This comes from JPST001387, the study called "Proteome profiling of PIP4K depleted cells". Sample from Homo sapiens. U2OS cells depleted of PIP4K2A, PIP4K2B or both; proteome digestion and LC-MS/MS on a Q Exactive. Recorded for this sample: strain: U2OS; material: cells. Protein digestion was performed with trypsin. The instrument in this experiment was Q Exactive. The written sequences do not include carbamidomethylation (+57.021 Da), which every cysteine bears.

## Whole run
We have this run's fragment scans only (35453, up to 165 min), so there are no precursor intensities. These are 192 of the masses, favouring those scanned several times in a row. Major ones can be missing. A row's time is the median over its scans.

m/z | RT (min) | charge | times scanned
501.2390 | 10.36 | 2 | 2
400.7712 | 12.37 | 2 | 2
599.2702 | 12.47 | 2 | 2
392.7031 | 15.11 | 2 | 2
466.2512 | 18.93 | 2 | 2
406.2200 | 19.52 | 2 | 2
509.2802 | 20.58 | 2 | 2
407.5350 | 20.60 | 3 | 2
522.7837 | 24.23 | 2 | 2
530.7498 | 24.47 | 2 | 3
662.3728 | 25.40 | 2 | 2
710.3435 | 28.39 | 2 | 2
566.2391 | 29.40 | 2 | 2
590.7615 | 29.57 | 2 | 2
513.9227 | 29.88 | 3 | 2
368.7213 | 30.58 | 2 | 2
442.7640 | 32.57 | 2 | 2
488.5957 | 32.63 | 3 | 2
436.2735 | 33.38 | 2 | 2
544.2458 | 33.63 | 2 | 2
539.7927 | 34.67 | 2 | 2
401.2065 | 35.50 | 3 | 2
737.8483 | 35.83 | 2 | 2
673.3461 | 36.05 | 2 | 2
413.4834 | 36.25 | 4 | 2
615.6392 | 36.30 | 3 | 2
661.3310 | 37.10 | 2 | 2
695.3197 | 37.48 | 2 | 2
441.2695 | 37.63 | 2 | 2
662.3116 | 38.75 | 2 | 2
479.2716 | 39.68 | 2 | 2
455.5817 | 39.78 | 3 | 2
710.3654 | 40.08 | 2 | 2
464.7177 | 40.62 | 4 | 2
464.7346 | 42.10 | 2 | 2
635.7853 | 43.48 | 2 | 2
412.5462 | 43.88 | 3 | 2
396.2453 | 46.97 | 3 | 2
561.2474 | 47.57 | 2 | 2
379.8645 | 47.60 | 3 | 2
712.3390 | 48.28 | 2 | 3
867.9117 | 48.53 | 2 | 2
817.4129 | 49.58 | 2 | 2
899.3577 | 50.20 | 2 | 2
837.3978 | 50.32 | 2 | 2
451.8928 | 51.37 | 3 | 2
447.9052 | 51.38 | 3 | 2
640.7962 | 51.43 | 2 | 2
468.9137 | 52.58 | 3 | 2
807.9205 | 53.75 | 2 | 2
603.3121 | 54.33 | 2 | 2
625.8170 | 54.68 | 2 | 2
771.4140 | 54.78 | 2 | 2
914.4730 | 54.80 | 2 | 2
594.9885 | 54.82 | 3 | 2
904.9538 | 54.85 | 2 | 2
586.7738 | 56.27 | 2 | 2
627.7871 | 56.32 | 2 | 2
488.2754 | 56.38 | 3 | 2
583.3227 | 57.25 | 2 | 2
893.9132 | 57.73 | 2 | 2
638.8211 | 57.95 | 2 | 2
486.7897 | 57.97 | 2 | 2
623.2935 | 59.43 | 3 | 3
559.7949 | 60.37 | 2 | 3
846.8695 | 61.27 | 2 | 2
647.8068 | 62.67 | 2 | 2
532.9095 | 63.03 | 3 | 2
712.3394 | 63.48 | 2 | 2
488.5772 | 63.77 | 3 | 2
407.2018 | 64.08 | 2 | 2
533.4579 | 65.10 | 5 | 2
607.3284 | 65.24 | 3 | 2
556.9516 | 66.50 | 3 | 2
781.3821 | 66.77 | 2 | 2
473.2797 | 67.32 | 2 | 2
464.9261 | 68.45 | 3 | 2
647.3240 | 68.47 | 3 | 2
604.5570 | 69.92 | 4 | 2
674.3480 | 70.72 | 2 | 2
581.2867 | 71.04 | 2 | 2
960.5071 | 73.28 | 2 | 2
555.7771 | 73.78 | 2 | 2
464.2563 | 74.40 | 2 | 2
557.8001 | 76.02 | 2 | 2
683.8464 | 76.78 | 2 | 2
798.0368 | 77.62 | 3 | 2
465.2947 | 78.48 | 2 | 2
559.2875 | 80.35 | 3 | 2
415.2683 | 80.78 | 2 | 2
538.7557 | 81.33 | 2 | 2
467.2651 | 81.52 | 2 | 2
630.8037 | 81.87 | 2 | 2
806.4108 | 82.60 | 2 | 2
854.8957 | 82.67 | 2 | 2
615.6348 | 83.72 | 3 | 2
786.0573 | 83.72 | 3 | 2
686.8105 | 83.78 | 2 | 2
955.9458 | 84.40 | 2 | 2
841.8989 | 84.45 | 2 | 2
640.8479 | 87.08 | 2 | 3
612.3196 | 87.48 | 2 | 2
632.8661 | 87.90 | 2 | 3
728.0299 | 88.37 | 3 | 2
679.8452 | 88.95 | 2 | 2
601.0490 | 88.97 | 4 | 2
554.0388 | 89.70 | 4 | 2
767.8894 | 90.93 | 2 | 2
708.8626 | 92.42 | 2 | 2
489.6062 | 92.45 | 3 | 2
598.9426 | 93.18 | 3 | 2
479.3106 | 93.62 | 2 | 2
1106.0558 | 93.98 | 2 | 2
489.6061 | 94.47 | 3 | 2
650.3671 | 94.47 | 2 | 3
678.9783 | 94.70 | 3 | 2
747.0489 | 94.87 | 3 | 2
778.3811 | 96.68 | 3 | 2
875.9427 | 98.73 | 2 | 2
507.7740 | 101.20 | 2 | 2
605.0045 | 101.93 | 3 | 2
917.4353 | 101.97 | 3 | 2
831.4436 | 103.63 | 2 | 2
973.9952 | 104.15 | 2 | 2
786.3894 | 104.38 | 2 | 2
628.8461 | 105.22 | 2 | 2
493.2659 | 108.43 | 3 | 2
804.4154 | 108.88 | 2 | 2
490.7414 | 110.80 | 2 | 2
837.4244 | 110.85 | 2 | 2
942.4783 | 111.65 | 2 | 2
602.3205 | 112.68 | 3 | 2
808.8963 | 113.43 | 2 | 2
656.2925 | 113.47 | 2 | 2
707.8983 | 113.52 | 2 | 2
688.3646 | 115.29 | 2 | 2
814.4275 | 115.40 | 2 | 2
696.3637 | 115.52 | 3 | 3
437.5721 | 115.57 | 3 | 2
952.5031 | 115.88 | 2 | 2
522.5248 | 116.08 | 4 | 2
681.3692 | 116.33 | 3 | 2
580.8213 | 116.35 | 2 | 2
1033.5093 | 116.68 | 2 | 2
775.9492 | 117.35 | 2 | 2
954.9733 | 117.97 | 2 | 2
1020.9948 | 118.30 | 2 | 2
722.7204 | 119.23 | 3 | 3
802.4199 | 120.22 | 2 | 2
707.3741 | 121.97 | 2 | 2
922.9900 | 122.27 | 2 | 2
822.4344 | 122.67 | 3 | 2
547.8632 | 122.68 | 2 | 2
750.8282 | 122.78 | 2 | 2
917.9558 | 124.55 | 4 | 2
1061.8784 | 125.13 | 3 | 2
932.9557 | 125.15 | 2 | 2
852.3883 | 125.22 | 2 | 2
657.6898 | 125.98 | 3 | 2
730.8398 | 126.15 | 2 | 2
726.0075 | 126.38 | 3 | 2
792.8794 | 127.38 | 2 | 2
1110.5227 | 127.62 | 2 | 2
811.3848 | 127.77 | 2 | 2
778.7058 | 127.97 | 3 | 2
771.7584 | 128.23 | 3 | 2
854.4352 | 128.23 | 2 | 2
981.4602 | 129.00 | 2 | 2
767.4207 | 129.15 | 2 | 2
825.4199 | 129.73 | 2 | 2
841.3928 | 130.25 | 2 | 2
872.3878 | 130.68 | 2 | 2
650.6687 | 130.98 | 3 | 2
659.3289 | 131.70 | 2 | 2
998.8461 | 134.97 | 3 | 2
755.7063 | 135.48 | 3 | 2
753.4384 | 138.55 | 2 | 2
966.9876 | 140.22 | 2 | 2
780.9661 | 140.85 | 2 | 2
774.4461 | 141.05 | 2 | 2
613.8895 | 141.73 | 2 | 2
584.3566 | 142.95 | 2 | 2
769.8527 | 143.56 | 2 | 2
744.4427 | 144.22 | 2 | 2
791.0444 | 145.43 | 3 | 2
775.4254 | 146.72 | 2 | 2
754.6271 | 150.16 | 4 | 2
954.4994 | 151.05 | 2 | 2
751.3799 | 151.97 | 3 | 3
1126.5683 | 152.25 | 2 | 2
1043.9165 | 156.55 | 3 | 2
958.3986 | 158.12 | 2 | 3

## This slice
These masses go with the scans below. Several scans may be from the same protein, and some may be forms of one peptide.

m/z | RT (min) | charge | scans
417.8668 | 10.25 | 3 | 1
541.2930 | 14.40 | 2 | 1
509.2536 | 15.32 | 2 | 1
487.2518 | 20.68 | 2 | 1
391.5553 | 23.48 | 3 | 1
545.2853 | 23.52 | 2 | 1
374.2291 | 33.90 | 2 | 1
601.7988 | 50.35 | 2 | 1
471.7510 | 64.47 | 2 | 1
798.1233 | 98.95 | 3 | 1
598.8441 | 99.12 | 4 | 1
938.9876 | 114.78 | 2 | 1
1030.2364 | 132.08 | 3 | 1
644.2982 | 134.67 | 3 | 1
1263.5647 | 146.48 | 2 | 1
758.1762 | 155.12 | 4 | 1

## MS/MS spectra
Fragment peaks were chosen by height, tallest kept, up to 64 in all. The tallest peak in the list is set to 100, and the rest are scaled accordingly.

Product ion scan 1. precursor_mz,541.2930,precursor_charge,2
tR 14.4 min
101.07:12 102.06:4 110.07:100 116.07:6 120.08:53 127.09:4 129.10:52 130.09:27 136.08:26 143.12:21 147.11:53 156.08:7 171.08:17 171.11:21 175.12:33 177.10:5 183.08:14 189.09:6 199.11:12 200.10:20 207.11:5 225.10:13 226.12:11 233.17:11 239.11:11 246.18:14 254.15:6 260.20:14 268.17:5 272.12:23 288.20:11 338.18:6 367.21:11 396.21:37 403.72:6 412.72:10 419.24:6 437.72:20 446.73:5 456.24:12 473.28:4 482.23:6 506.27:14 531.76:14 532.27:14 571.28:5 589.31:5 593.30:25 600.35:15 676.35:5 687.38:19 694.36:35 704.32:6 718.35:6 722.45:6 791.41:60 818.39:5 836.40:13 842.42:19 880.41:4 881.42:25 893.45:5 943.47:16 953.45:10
Explained peaks: {"147.11": "y1", "246.18": "y2", "600.35": "y5", "687.38": "y6", "412.72": "y7^2+", "456.24": "y8^2+", "171.11": "b2", "482.23": "b5", "836.40": "b8", "129.10": "y1-H2O", "130.09": "y1-NH3", "403.72": "y7-H2O^2+", "893.45": "y8-H2O", "818.39": "b8-H2O", "143.12": "a2", "338.18": "internal LSH", "110.07": "immonium H"}
ID: GLSHSPWAVK
Match confidence: 0.99

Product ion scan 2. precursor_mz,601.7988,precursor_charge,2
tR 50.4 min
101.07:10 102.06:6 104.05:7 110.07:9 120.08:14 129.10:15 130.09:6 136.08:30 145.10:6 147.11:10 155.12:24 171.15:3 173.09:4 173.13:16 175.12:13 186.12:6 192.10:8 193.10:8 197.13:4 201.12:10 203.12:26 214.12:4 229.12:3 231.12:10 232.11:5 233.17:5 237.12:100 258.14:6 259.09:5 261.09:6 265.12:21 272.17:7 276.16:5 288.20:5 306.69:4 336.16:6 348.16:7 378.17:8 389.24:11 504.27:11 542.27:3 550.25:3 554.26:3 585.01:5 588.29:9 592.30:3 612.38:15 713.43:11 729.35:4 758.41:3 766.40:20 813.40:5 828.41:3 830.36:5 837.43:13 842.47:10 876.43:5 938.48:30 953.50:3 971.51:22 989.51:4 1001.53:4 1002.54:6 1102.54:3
Explained peaks: {"147.11": "y1", "276.16": "y2", "389.24": "y3", "504.27": "y4", "766.40": "y6", "837.43": "y7", "938.48": "y8", "265.12": "b2", "129.10": "y1-H2O", "130.09": "y1-NH3", "258.14": "y2-H2O", "542.27": "y9-H2O^2+", "348.16": "b3-H2O", "237.12": "a2", "145.10": "internal TA-CO", "173.09": "internal TA", "201.12": "internal DL-CO", "229.12": "internal DL", "336.16": "internal YTA", "378.17": "internal YVD", "102.06": "immonium E", "136.08": "immonium Y"}
ID: TYTAYVDLEK
Match confidence: 0.99
Probable co-eluting peptide: VMEETPNILR/2 at m/z 601.32, with y1 175.12, b2 231.12, y2 288.20, y5 612.38, y6 713.43, y7 842.47, y8 971.51

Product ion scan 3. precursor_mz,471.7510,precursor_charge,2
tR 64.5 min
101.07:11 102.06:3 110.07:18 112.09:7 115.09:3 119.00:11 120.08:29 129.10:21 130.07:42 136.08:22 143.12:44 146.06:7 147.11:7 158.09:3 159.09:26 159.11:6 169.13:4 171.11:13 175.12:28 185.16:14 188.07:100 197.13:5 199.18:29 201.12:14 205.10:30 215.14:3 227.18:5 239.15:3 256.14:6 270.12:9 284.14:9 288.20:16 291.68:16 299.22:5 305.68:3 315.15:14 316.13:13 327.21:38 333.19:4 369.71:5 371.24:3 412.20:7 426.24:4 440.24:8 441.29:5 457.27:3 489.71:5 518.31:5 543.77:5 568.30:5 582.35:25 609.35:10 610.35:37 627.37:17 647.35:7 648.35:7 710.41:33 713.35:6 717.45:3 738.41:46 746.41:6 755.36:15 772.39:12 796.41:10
Explained peaks: {"205.10": "y1", "772.39": "y5", "171.11": "b2", "327.21": "b3", "610.35": "b5", "305.68": "b5^2+", "738.41": "b6", "369.71": "b6^2+", "315.15": "y2-H2O", "316.13": "y2-NH3", "755.36": "y5-NH3", "143.12": "a2", "299.22": "a3", "582.35": "a5", "710.41": "a6", "412.20": "internal PWQ", "440.24": "internal RPW", "568.30": "internal RPWQ", "101.07": "immonium Q", "112.09": "immonium R-NH3", "159.09": "immonium W"}
ID: AVRPWQW
Match confidence: 0.75

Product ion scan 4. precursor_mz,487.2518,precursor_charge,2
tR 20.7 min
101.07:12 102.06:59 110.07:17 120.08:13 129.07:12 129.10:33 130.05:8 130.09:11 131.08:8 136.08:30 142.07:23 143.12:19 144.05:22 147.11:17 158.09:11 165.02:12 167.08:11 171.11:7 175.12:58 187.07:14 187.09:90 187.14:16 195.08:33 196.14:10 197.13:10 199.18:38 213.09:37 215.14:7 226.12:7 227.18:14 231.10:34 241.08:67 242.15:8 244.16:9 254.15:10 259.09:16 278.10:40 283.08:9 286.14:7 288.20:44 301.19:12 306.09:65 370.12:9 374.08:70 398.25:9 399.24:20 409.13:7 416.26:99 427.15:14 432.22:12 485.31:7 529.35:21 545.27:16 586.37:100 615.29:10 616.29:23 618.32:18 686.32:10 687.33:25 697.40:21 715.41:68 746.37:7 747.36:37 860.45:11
Explained peaks: {"175.12": "y1", "288.20": "y2", "416.26": "y3", "529.35": "y4", "586.37": "y5", "715.41": "y6", "259.09": "b2", "158.09": "y1-NH3", "398.25": "y3-H2O", "399.24": "y3-NH3", "697.40": "y6-H2O", "241.08": "b2-H2O", "370.12": "b3-H2O", "427.15": "b4-H2O", "102.06": "a1", "231.10": "a2", "143.12": "internal GI-CO", "171.11": "internal GI", "187.07": "internal EG", "242.15": "internal IQ", "101.07": "immonium Q"}
ID: EEEGIQLR
Match confidence: 0.65
Could also be: EEEGLQLR 0.30
I/L variants: identical fragment masses.

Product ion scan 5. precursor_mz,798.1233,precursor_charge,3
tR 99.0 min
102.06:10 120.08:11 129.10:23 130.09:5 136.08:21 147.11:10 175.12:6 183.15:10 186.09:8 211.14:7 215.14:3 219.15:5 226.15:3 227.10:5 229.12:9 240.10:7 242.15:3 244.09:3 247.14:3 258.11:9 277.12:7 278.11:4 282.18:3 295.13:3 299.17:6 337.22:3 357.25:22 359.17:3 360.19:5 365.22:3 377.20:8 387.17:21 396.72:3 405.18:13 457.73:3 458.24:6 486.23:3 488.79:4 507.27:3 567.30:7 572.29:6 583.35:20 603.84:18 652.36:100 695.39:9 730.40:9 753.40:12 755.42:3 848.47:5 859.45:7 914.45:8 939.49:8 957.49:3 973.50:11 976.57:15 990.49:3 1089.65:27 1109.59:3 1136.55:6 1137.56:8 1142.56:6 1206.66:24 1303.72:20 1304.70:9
Explained peaks: {"175.12": "y1", "753.40": "y6", "377.20": "y6^2+", "939.49": "y8", "1109.59": "y10", "1206.66": "y11", "603.84": "y11^2+", "1303.72": "y12", "652.36": "y12^2+", "755.42": "y21^3+", "226.15": "b2", "695.39": "b6", "396.72": "b7^2+", "976.57": "b9", "488.79": "b9^2+", "1089.65": "b10", "183.15": "internal PL-CO", "211.14": "internal PL", "242.15": "internal LQ", "282.18": "internal PLA", "365.22": "internal LPPG", "567.30": "internal PPMLQ", "102.06": "immonium E"}
ID: KPPMLQPLALPPGLSVHQALER
Match confidence: 0.90
Probable co-eluting peptide: NALKQETEVELYNEFPEPIK/3 at m/z 797.74, with y1 147.11, b2 186.09, b3 299.17, y3 357.25, y5 583.35, y8 973.50

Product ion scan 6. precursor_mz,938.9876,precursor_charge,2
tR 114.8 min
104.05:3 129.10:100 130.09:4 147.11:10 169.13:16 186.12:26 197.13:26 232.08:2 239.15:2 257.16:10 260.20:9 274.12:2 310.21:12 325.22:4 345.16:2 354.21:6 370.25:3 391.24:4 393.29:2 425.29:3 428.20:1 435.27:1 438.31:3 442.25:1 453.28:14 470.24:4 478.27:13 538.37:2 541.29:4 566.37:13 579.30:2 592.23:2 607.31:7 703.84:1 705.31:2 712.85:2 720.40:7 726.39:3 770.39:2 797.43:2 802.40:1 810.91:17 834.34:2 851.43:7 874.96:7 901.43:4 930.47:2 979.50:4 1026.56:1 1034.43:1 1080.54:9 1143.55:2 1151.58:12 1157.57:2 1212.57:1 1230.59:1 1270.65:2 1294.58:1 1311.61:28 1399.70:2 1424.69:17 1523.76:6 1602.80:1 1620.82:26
Explained peaks: {"147.11": "y1", "260.20": "y2", "391.24": "y3", "478.27": "y4", "607.31": "y5", "720.40": "y6", "851.43": "y7", "979.50": "y8", "1080.54": "y9", "1151.58": "y10", "1311.61": "y11", "1424.69": "y12", "712.85": "y12^2+", "1523.76": "y13", "1620.82": "y14", "810.91": "y14^2+", "874.96": "y15^2+", "257.16": "b3", "354.21": "b4", "453.28": "b5", "566.37": "b6", "726.39": "b7", "797.43": "b8", "1157.57": "b11", "579.30": "b11^2+", "1270.65": "b12", "1399.70": "b13", "129.10": "y1-H2O", "130.09": "y1-NH3", "1294.58": "y11-NH3", "703.84": "y12-H2O^2+", "1602.80": "y14-H2O", "802.40": "y14-NH3^2+", "239.15": "b3-H2O", "435.27": "b5-H2O", "425.29": "a5", "538.37": "a6", "930.47": "precursor-NH3^2+", "169.13": "internal PV-CO", "186.12": "internal GK", "197.13": "internal PV", "232.08": "internal CA", "274.12": "internal IC", "310.21": "internal PVI", "325.22": "internal KPV", "345.16": "internal ICA", "438.31": "internal KPVI", "470.24": "internal PVIC", "104.05": "immonium M"}
ID: AGKPVICATQMLESMIK
Match confidence: 0.99

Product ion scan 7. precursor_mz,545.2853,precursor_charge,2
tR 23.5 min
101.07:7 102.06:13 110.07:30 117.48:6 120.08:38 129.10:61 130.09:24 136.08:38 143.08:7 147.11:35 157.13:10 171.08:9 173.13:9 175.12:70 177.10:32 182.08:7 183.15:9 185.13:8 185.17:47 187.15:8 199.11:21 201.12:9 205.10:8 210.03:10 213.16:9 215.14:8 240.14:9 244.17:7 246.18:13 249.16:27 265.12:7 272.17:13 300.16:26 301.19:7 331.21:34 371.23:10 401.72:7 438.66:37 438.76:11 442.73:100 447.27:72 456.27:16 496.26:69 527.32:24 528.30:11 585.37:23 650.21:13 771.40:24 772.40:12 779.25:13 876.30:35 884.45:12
Explained peaks: {"175.12": "y1", "447.27": "y4", "199.11": "b2", "300.16": "b3", "771.40": "b7", "101.07": "immonium Q"}
ID: TPTSQQKGSR
Match confidence: 0.70

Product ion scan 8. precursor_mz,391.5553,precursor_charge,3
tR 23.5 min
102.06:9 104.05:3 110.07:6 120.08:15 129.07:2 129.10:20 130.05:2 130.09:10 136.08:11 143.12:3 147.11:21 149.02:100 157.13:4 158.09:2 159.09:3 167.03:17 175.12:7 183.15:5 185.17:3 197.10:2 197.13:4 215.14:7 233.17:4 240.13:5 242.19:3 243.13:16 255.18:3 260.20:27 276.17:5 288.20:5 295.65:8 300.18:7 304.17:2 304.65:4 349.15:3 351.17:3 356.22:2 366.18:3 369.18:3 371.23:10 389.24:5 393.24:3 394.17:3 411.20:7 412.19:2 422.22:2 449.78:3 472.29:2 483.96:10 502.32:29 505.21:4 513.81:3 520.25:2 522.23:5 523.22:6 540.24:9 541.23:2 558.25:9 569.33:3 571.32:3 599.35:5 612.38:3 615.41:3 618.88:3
Explained peaks: {"147.11": "y1", "260.20": "y2", "389.24": "y3", "502.32": "y4", "615.41": "y5", "558.25": "b5", "129.10": "y1-H2O", "130.09": "y1-NH3", "242.19": "y2-H2O", "371.23": "y3-H2O", "240.13": "b2-H2O", "411.20": "b4-H2O", "412.19": "b4-NH3", "540.24": "b5-H2O", "102.06": "a1", "356.22": "internal EIL"}
ID: EKGNEILELK
Match confidence: 0.99

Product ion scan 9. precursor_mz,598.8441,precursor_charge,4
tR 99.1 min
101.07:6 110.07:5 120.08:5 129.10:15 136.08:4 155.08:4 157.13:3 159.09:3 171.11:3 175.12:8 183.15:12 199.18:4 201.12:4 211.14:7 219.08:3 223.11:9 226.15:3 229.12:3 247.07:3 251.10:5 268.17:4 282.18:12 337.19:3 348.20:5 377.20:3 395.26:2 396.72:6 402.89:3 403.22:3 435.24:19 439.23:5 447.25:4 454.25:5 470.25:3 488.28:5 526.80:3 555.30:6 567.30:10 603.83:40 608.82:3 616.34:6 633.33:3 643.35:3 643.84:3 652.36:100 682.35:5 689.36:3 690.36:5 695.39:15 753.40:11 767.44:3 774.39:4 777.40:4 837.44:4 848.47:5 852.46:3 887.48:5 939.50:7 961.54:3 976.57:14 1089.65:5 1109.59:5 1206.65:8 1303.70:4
Same neutral mass as scan 5, in a different charge state and at about the same time. The peaks in common include that scan's y6, y6^2+, y8, y10, y11, y11^2+, y12 and y12^2+.
Explained peaks: {"175.12": "y1", "488.28": "y4", "616.34": "y5", "753.40": "y6", "377.20": "y6^2+", "852.46": "y7", "939.50": "y8", "470.25": "y8^2+", "526.80": "y9^2+", "1109.59": "y10", "555.30": "y10^2+", "1206.65": "y11", "603.83": "y11^2+", "402.89": "y11^3+", "1303.70": "y12", "652.36": "y12^2+", "435.24": "y12^3+", "226.15": "b2", "454.25": "b4", "695.39": "b6", "348.20": "b6^2+", "396.72": "b7^2+", "976.57": "b9", "1089.65": "b10", "643.35": "y12-H2O^2+", "643.84": "y12-NH3^2+", "961.54": "y18-NH3^2+", "155.08": "internal PG", "171.11": "internal GL", "183.15": "internal PL-CO", "201.12": "internal LS", "211.14": "internal PL", "268.17": "internal PGL", "282.18": "internal PLA", "395.26": "internal PLAL", "439.23": "internal PPML", "101.07": "immonium Q", "110.07": "immonium H", "403.22": "y11^3+ 13C"}
ID: KPPMLQPLALPPGLSVHQALER
Match confidence: 0.99

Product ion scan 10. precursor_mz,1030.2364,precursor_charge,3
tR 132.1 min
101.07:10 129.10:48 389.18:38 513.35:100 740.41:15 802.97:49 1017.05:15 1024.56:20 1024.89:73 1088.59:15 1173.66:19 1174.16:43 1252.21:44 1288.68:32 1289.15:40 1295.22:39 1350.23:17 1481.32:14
Explained peaks: {"513.35": "y4", "802.97": "y14^2+", "1017.05": "y18^2+", "1173.66": "y21^2+", "1295.22": "y24^2+", "1288.68": "b25^2+", "1024.56": "precursor-NH3^3+", "1174.16": "y21^2+ 13C"}
ID: KEGNASGVSLLEALDTILPPTRPTDKPLR
Match confidence: 0.60

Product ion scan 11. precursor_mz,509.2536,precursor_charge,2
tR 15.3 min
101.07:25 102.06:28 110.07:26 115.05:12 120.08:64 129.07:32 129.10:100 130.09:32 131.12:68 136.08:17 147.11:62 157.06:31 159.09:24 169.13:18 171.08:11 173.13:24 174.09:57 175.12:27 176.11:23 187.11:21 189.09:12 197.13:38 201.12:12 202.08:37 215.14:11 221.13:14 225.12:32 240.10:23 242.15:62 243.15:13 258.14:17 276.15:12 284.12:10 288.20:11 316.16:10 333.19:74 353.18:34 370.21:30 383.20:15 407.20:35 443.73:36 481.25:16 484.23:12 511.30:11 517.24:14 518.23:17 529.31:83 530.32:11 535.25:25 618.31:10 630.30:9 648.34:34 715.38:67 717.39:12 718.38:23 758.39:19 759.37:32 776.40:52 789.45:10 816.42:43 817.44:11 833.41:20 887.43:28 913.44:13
Explained peaks: {"147.11": "y1", "333.19": "y2", "529.31": "y4", "715.38": "y6", "816.42": "y7", "202.08": "b2", "129.10": "y1-H2O", "130.09": "y1-NH3", "316.16": "y2-NH3", "174.09": "a2", "284.12": "internal GEP", "102.06": "immonium E", "159.09": "immonium W"}
ID: NSTGEPVWK
Match confidence: 0.99

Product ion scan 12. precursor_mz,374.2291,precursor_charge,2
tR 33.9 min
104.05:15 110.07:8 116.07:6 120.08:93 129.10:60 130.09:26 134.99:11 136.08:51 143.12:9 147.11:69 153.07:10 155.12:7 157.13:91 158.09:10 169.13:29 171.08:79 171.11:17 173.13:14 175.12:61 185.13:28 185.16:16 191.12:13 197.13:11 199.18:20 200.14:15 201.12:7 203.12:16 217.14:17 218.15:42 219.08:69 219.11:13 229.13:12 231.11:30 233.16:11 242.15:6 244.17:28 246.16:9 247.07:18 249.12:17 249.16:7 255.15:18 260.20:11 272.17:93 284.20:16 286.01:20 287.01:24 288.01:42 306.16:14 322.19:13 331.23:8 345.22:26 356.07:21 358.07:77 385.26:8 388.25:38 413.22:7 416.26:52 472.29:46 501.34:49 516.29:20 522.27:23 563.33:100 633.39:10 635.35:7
Explained peaks: {"175.12": "y1", "246.16": "y2", "345.22": "y3", "416.26": "y4", "563.33": "y5", "185.13": "b2", "158.09": "y1-NH3", "229.13": "y2-NH3", "157.13": "a2", "242.15": "internal AVA", "120.08": "immonium F"}
ID: ALFAVAR
Match confidence: 0.99

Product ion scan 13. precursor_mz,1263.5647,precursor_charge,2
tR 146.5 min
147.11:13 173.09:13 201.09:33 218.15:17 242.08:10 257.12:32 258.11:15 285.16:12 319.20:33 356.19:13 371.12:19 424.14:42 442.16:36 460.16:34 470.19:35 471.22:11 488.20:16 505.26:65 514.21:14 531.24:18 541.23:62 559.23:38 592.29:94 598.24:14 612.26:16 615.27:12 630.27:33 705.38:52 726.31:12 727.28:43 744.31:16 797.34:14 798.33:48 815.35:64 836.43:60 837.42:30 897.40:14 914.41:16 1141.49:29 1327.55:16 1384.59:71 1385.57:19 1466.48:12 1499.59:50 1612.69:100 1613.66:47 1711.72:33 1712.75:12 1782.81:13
Explained peaks: {"147.11": "y1", "218.15": "y2", "319.20": "y3", "505.26": "y5", "592.29": "y6", "705.38": "y7", "1384.59": "y13", "1612.69": "y15", "1782.81": "y17", "201.09": "b2", "258.11": "b3", "460.16": "b5", "559.23": "b6", "630.27": "b7", "744.31": "b8", "815.35": "b9", "914.41": "b10", "442.16": "b5-H2O", "541.23": "b6-H2O", "612.26": "b7-H2O", "726.31": "b8-H2O", "727.28": "b8-NH3", "797.34": "b9-H2O", "798.33": "b9-NH3", "897.40": "b10-NH3", "173.09": "a2", "531.24": "a6", "257.12": "internal ANA", "285.16": "internal VAN", "356.19": "internal VANA"}
ID: AEGSDVANAVLDGADCIM(diox)LSGETAK
Match confidence: 0.40

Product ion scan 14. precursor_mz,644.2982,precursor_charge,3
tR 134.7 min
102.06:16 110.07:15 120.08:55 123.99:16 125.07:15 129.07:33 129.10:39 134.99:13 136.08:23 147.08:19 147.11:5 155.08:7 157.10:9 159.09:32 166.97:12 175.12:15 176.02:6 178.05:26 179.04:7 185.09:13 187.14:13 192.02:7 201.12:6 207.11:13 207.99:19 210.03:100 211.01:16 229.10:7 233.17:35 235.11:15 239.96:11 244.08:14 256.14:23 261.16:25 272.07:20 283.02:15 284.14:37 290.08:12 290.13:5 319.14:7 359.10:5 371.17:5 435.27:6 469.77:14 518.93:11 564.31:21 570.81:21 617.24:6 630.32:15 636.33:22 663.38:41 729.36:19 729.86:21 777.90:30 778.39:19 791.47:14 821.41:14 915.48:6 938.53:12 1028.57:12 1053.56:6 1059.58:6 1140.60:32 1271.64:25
Explained peaks: {"175.12": "y1", "435.27": "y3", "564.31": "y4", "663.38": "y5", "791.47": "y6", "938.53": "y7", "469.77": "y7^2+", "1053.56": "y8", "1140.60": "y9", "570.81": "y9^2+", "1271.64": "y10", "636.33": "y10^2+", "729.36": "y11^2+", "777.90": "y12^2+", "518.93": "y12^3+", "821.41": "y13^2+", "290.08": "b2", "272.07": "b2-H2O", "359.10": "b3-H2O", "102.06": "a1", "371.17": "internal SPW", "617.24": "internal PWMSD", "120.08": "immonium F", "159.09": "immonium W", "729.86": "y11^2+ 13C"}
ID: ECSPWMSDFKVEFLR
Match confidence: 0.99

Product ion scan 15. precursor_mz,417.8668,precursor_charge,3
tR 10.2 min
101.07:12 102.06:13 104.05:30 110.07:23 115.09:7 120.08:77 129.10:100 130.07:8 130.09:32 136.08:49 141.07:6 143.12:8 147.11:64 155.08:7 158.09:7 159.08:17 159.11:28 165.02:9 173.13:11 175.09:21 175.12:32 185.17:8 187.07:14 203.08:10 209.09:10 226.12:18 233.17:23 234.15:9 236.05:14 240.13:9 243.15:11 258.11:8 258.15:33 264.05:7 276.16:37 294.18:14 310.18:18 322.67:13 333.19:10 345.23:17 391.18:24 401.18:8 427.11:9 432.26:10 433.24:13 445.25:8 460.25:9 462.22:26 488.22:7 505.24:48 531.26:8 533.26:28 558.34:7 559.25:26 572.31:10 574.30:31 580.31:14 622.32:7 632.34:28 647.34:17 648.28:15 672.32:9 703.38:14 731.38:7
Explained peaks: {"147.11": "y1", "276.16": "y2", "391.18": "y3", "462.22": "y4", "533.26": "y5", "648.28": "y6", "243.15": "b2", "505.24": "b4", "129.10": "y1-H2O", "130.09": "y1-NH3", "258.15": "y2-H2O", "130.07": "y2-NH3^2+", "226.12": "b2-NH3", "488.22": "b4-NH3", "258.11": "internal DAA", "102.06": "immonium E", "120.08": "immonium F"}
ID: NKFDVDAADEK
Match confidence: 0.99

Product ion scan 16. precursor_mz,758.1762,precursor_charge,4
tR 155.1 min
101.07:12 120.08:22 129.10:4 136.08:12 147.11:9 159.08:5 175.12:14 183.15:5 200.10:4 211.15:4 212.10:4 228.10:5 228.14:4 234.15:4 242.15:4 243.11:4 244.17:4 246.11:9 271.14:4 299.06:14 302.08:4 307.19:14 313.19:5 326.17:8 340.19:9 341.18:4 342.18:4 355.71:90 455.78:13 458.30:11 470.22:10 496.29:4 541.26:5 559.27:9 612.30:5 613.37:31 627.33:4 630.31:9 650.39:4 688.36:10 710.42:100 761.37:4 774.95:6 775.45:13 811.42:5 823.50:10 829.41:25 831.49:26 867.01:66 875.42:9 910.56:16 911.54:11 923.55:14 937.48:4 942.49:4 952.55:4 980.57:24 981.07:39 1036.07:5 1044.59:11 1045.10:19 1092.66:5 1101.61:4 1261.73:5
Explained peaks: {"175.12": "y1", "613.37": "y5", "307.19": "y5^2+", "710.42": "y6", "355.71": "y6^2+", "823.50": "y7", "774.95": "y13^2+", "831.49": "y14^2+", "867.01": "y15^2+", "923.55": "y16^2+", "980.57": "y17^2+", "159.08": "b2", "246.11": "b3", "559.27": "b6", "630.31": "b7", "829.41": "b9", "942.49": "b10", "228.10": "b3-H2O", "341.18": "b4-H2O", "470.22": "b5-H2O", "541.26": "b6-H2O", "612.30": "b7-H2O", "183.15": "internal IP-CO", "200.10": "internal AQ", "211.15": "internal IP", "228.14": "internal NL", "242.15": "internal LQ", "243.11": "internal QN", "313.19": "internal QAL", "340.19": "internal PEL", "342.18": "internal AAQA", "496.29": "internal RPEL", "101.07": "immonium Q", "981.07": "y17^2+ 13C"}
ID: TGSLEAAQALQNLALMRPELVIPPVLER
Match confidence: 0.99

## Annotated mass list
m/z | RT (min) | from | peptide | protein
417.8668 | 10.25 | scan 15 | NKFDVDAADEK | XRN2
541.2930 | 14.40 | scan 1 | GLSHSPWAVK | PBK
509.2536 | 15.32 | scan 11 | NSTGEPVWK | SCFD1
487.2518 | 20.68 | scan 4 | EEEGIQLR (I or L uncertain) | KPNA6 (or a close relative)
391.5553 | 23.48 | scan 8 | EKGNEILELK | TPR
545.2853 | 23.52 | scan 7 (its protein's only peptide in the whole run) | TPTSQQKGSR (uncertain) | SRRM5, if the peptide is right (rests on one peptide)
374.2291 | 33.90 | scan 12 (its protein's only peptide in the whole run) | ALFAVAR | FIGNL1 (or a close relative) (rests on one peptide)
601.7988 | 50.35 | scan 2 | TYTAYVDLEK | YARS1
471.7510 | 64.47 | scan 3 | AVRPWQW (uncertain) | PFAS, if the peptide is right
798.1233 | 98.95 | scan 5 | KPPMLQPLALPPGLSVHQALER | PFAS
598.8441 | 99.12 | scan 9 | KPPMLQPLALPPGLSVHQALER | PFAS
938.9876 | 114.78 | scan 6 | AGKPVICATQMLESMIK | PKM
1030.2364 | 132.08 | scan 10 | KEGNASGVSLLEALDTILPPTRPTDKPLR (uncertain) | EEF1A2, if the peptide is right
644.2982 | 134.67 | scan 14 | ECSPWMSDFKVEFLR | PRKDC
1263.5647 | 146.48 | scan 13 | AEGSDVANAVLDGADCIM(diox)LSGETAK (only a guess) | PKM, if the peptide is right
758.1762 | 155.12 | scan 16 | TGSLEAAQALQNLALMRPELVIPPVLER | PSME4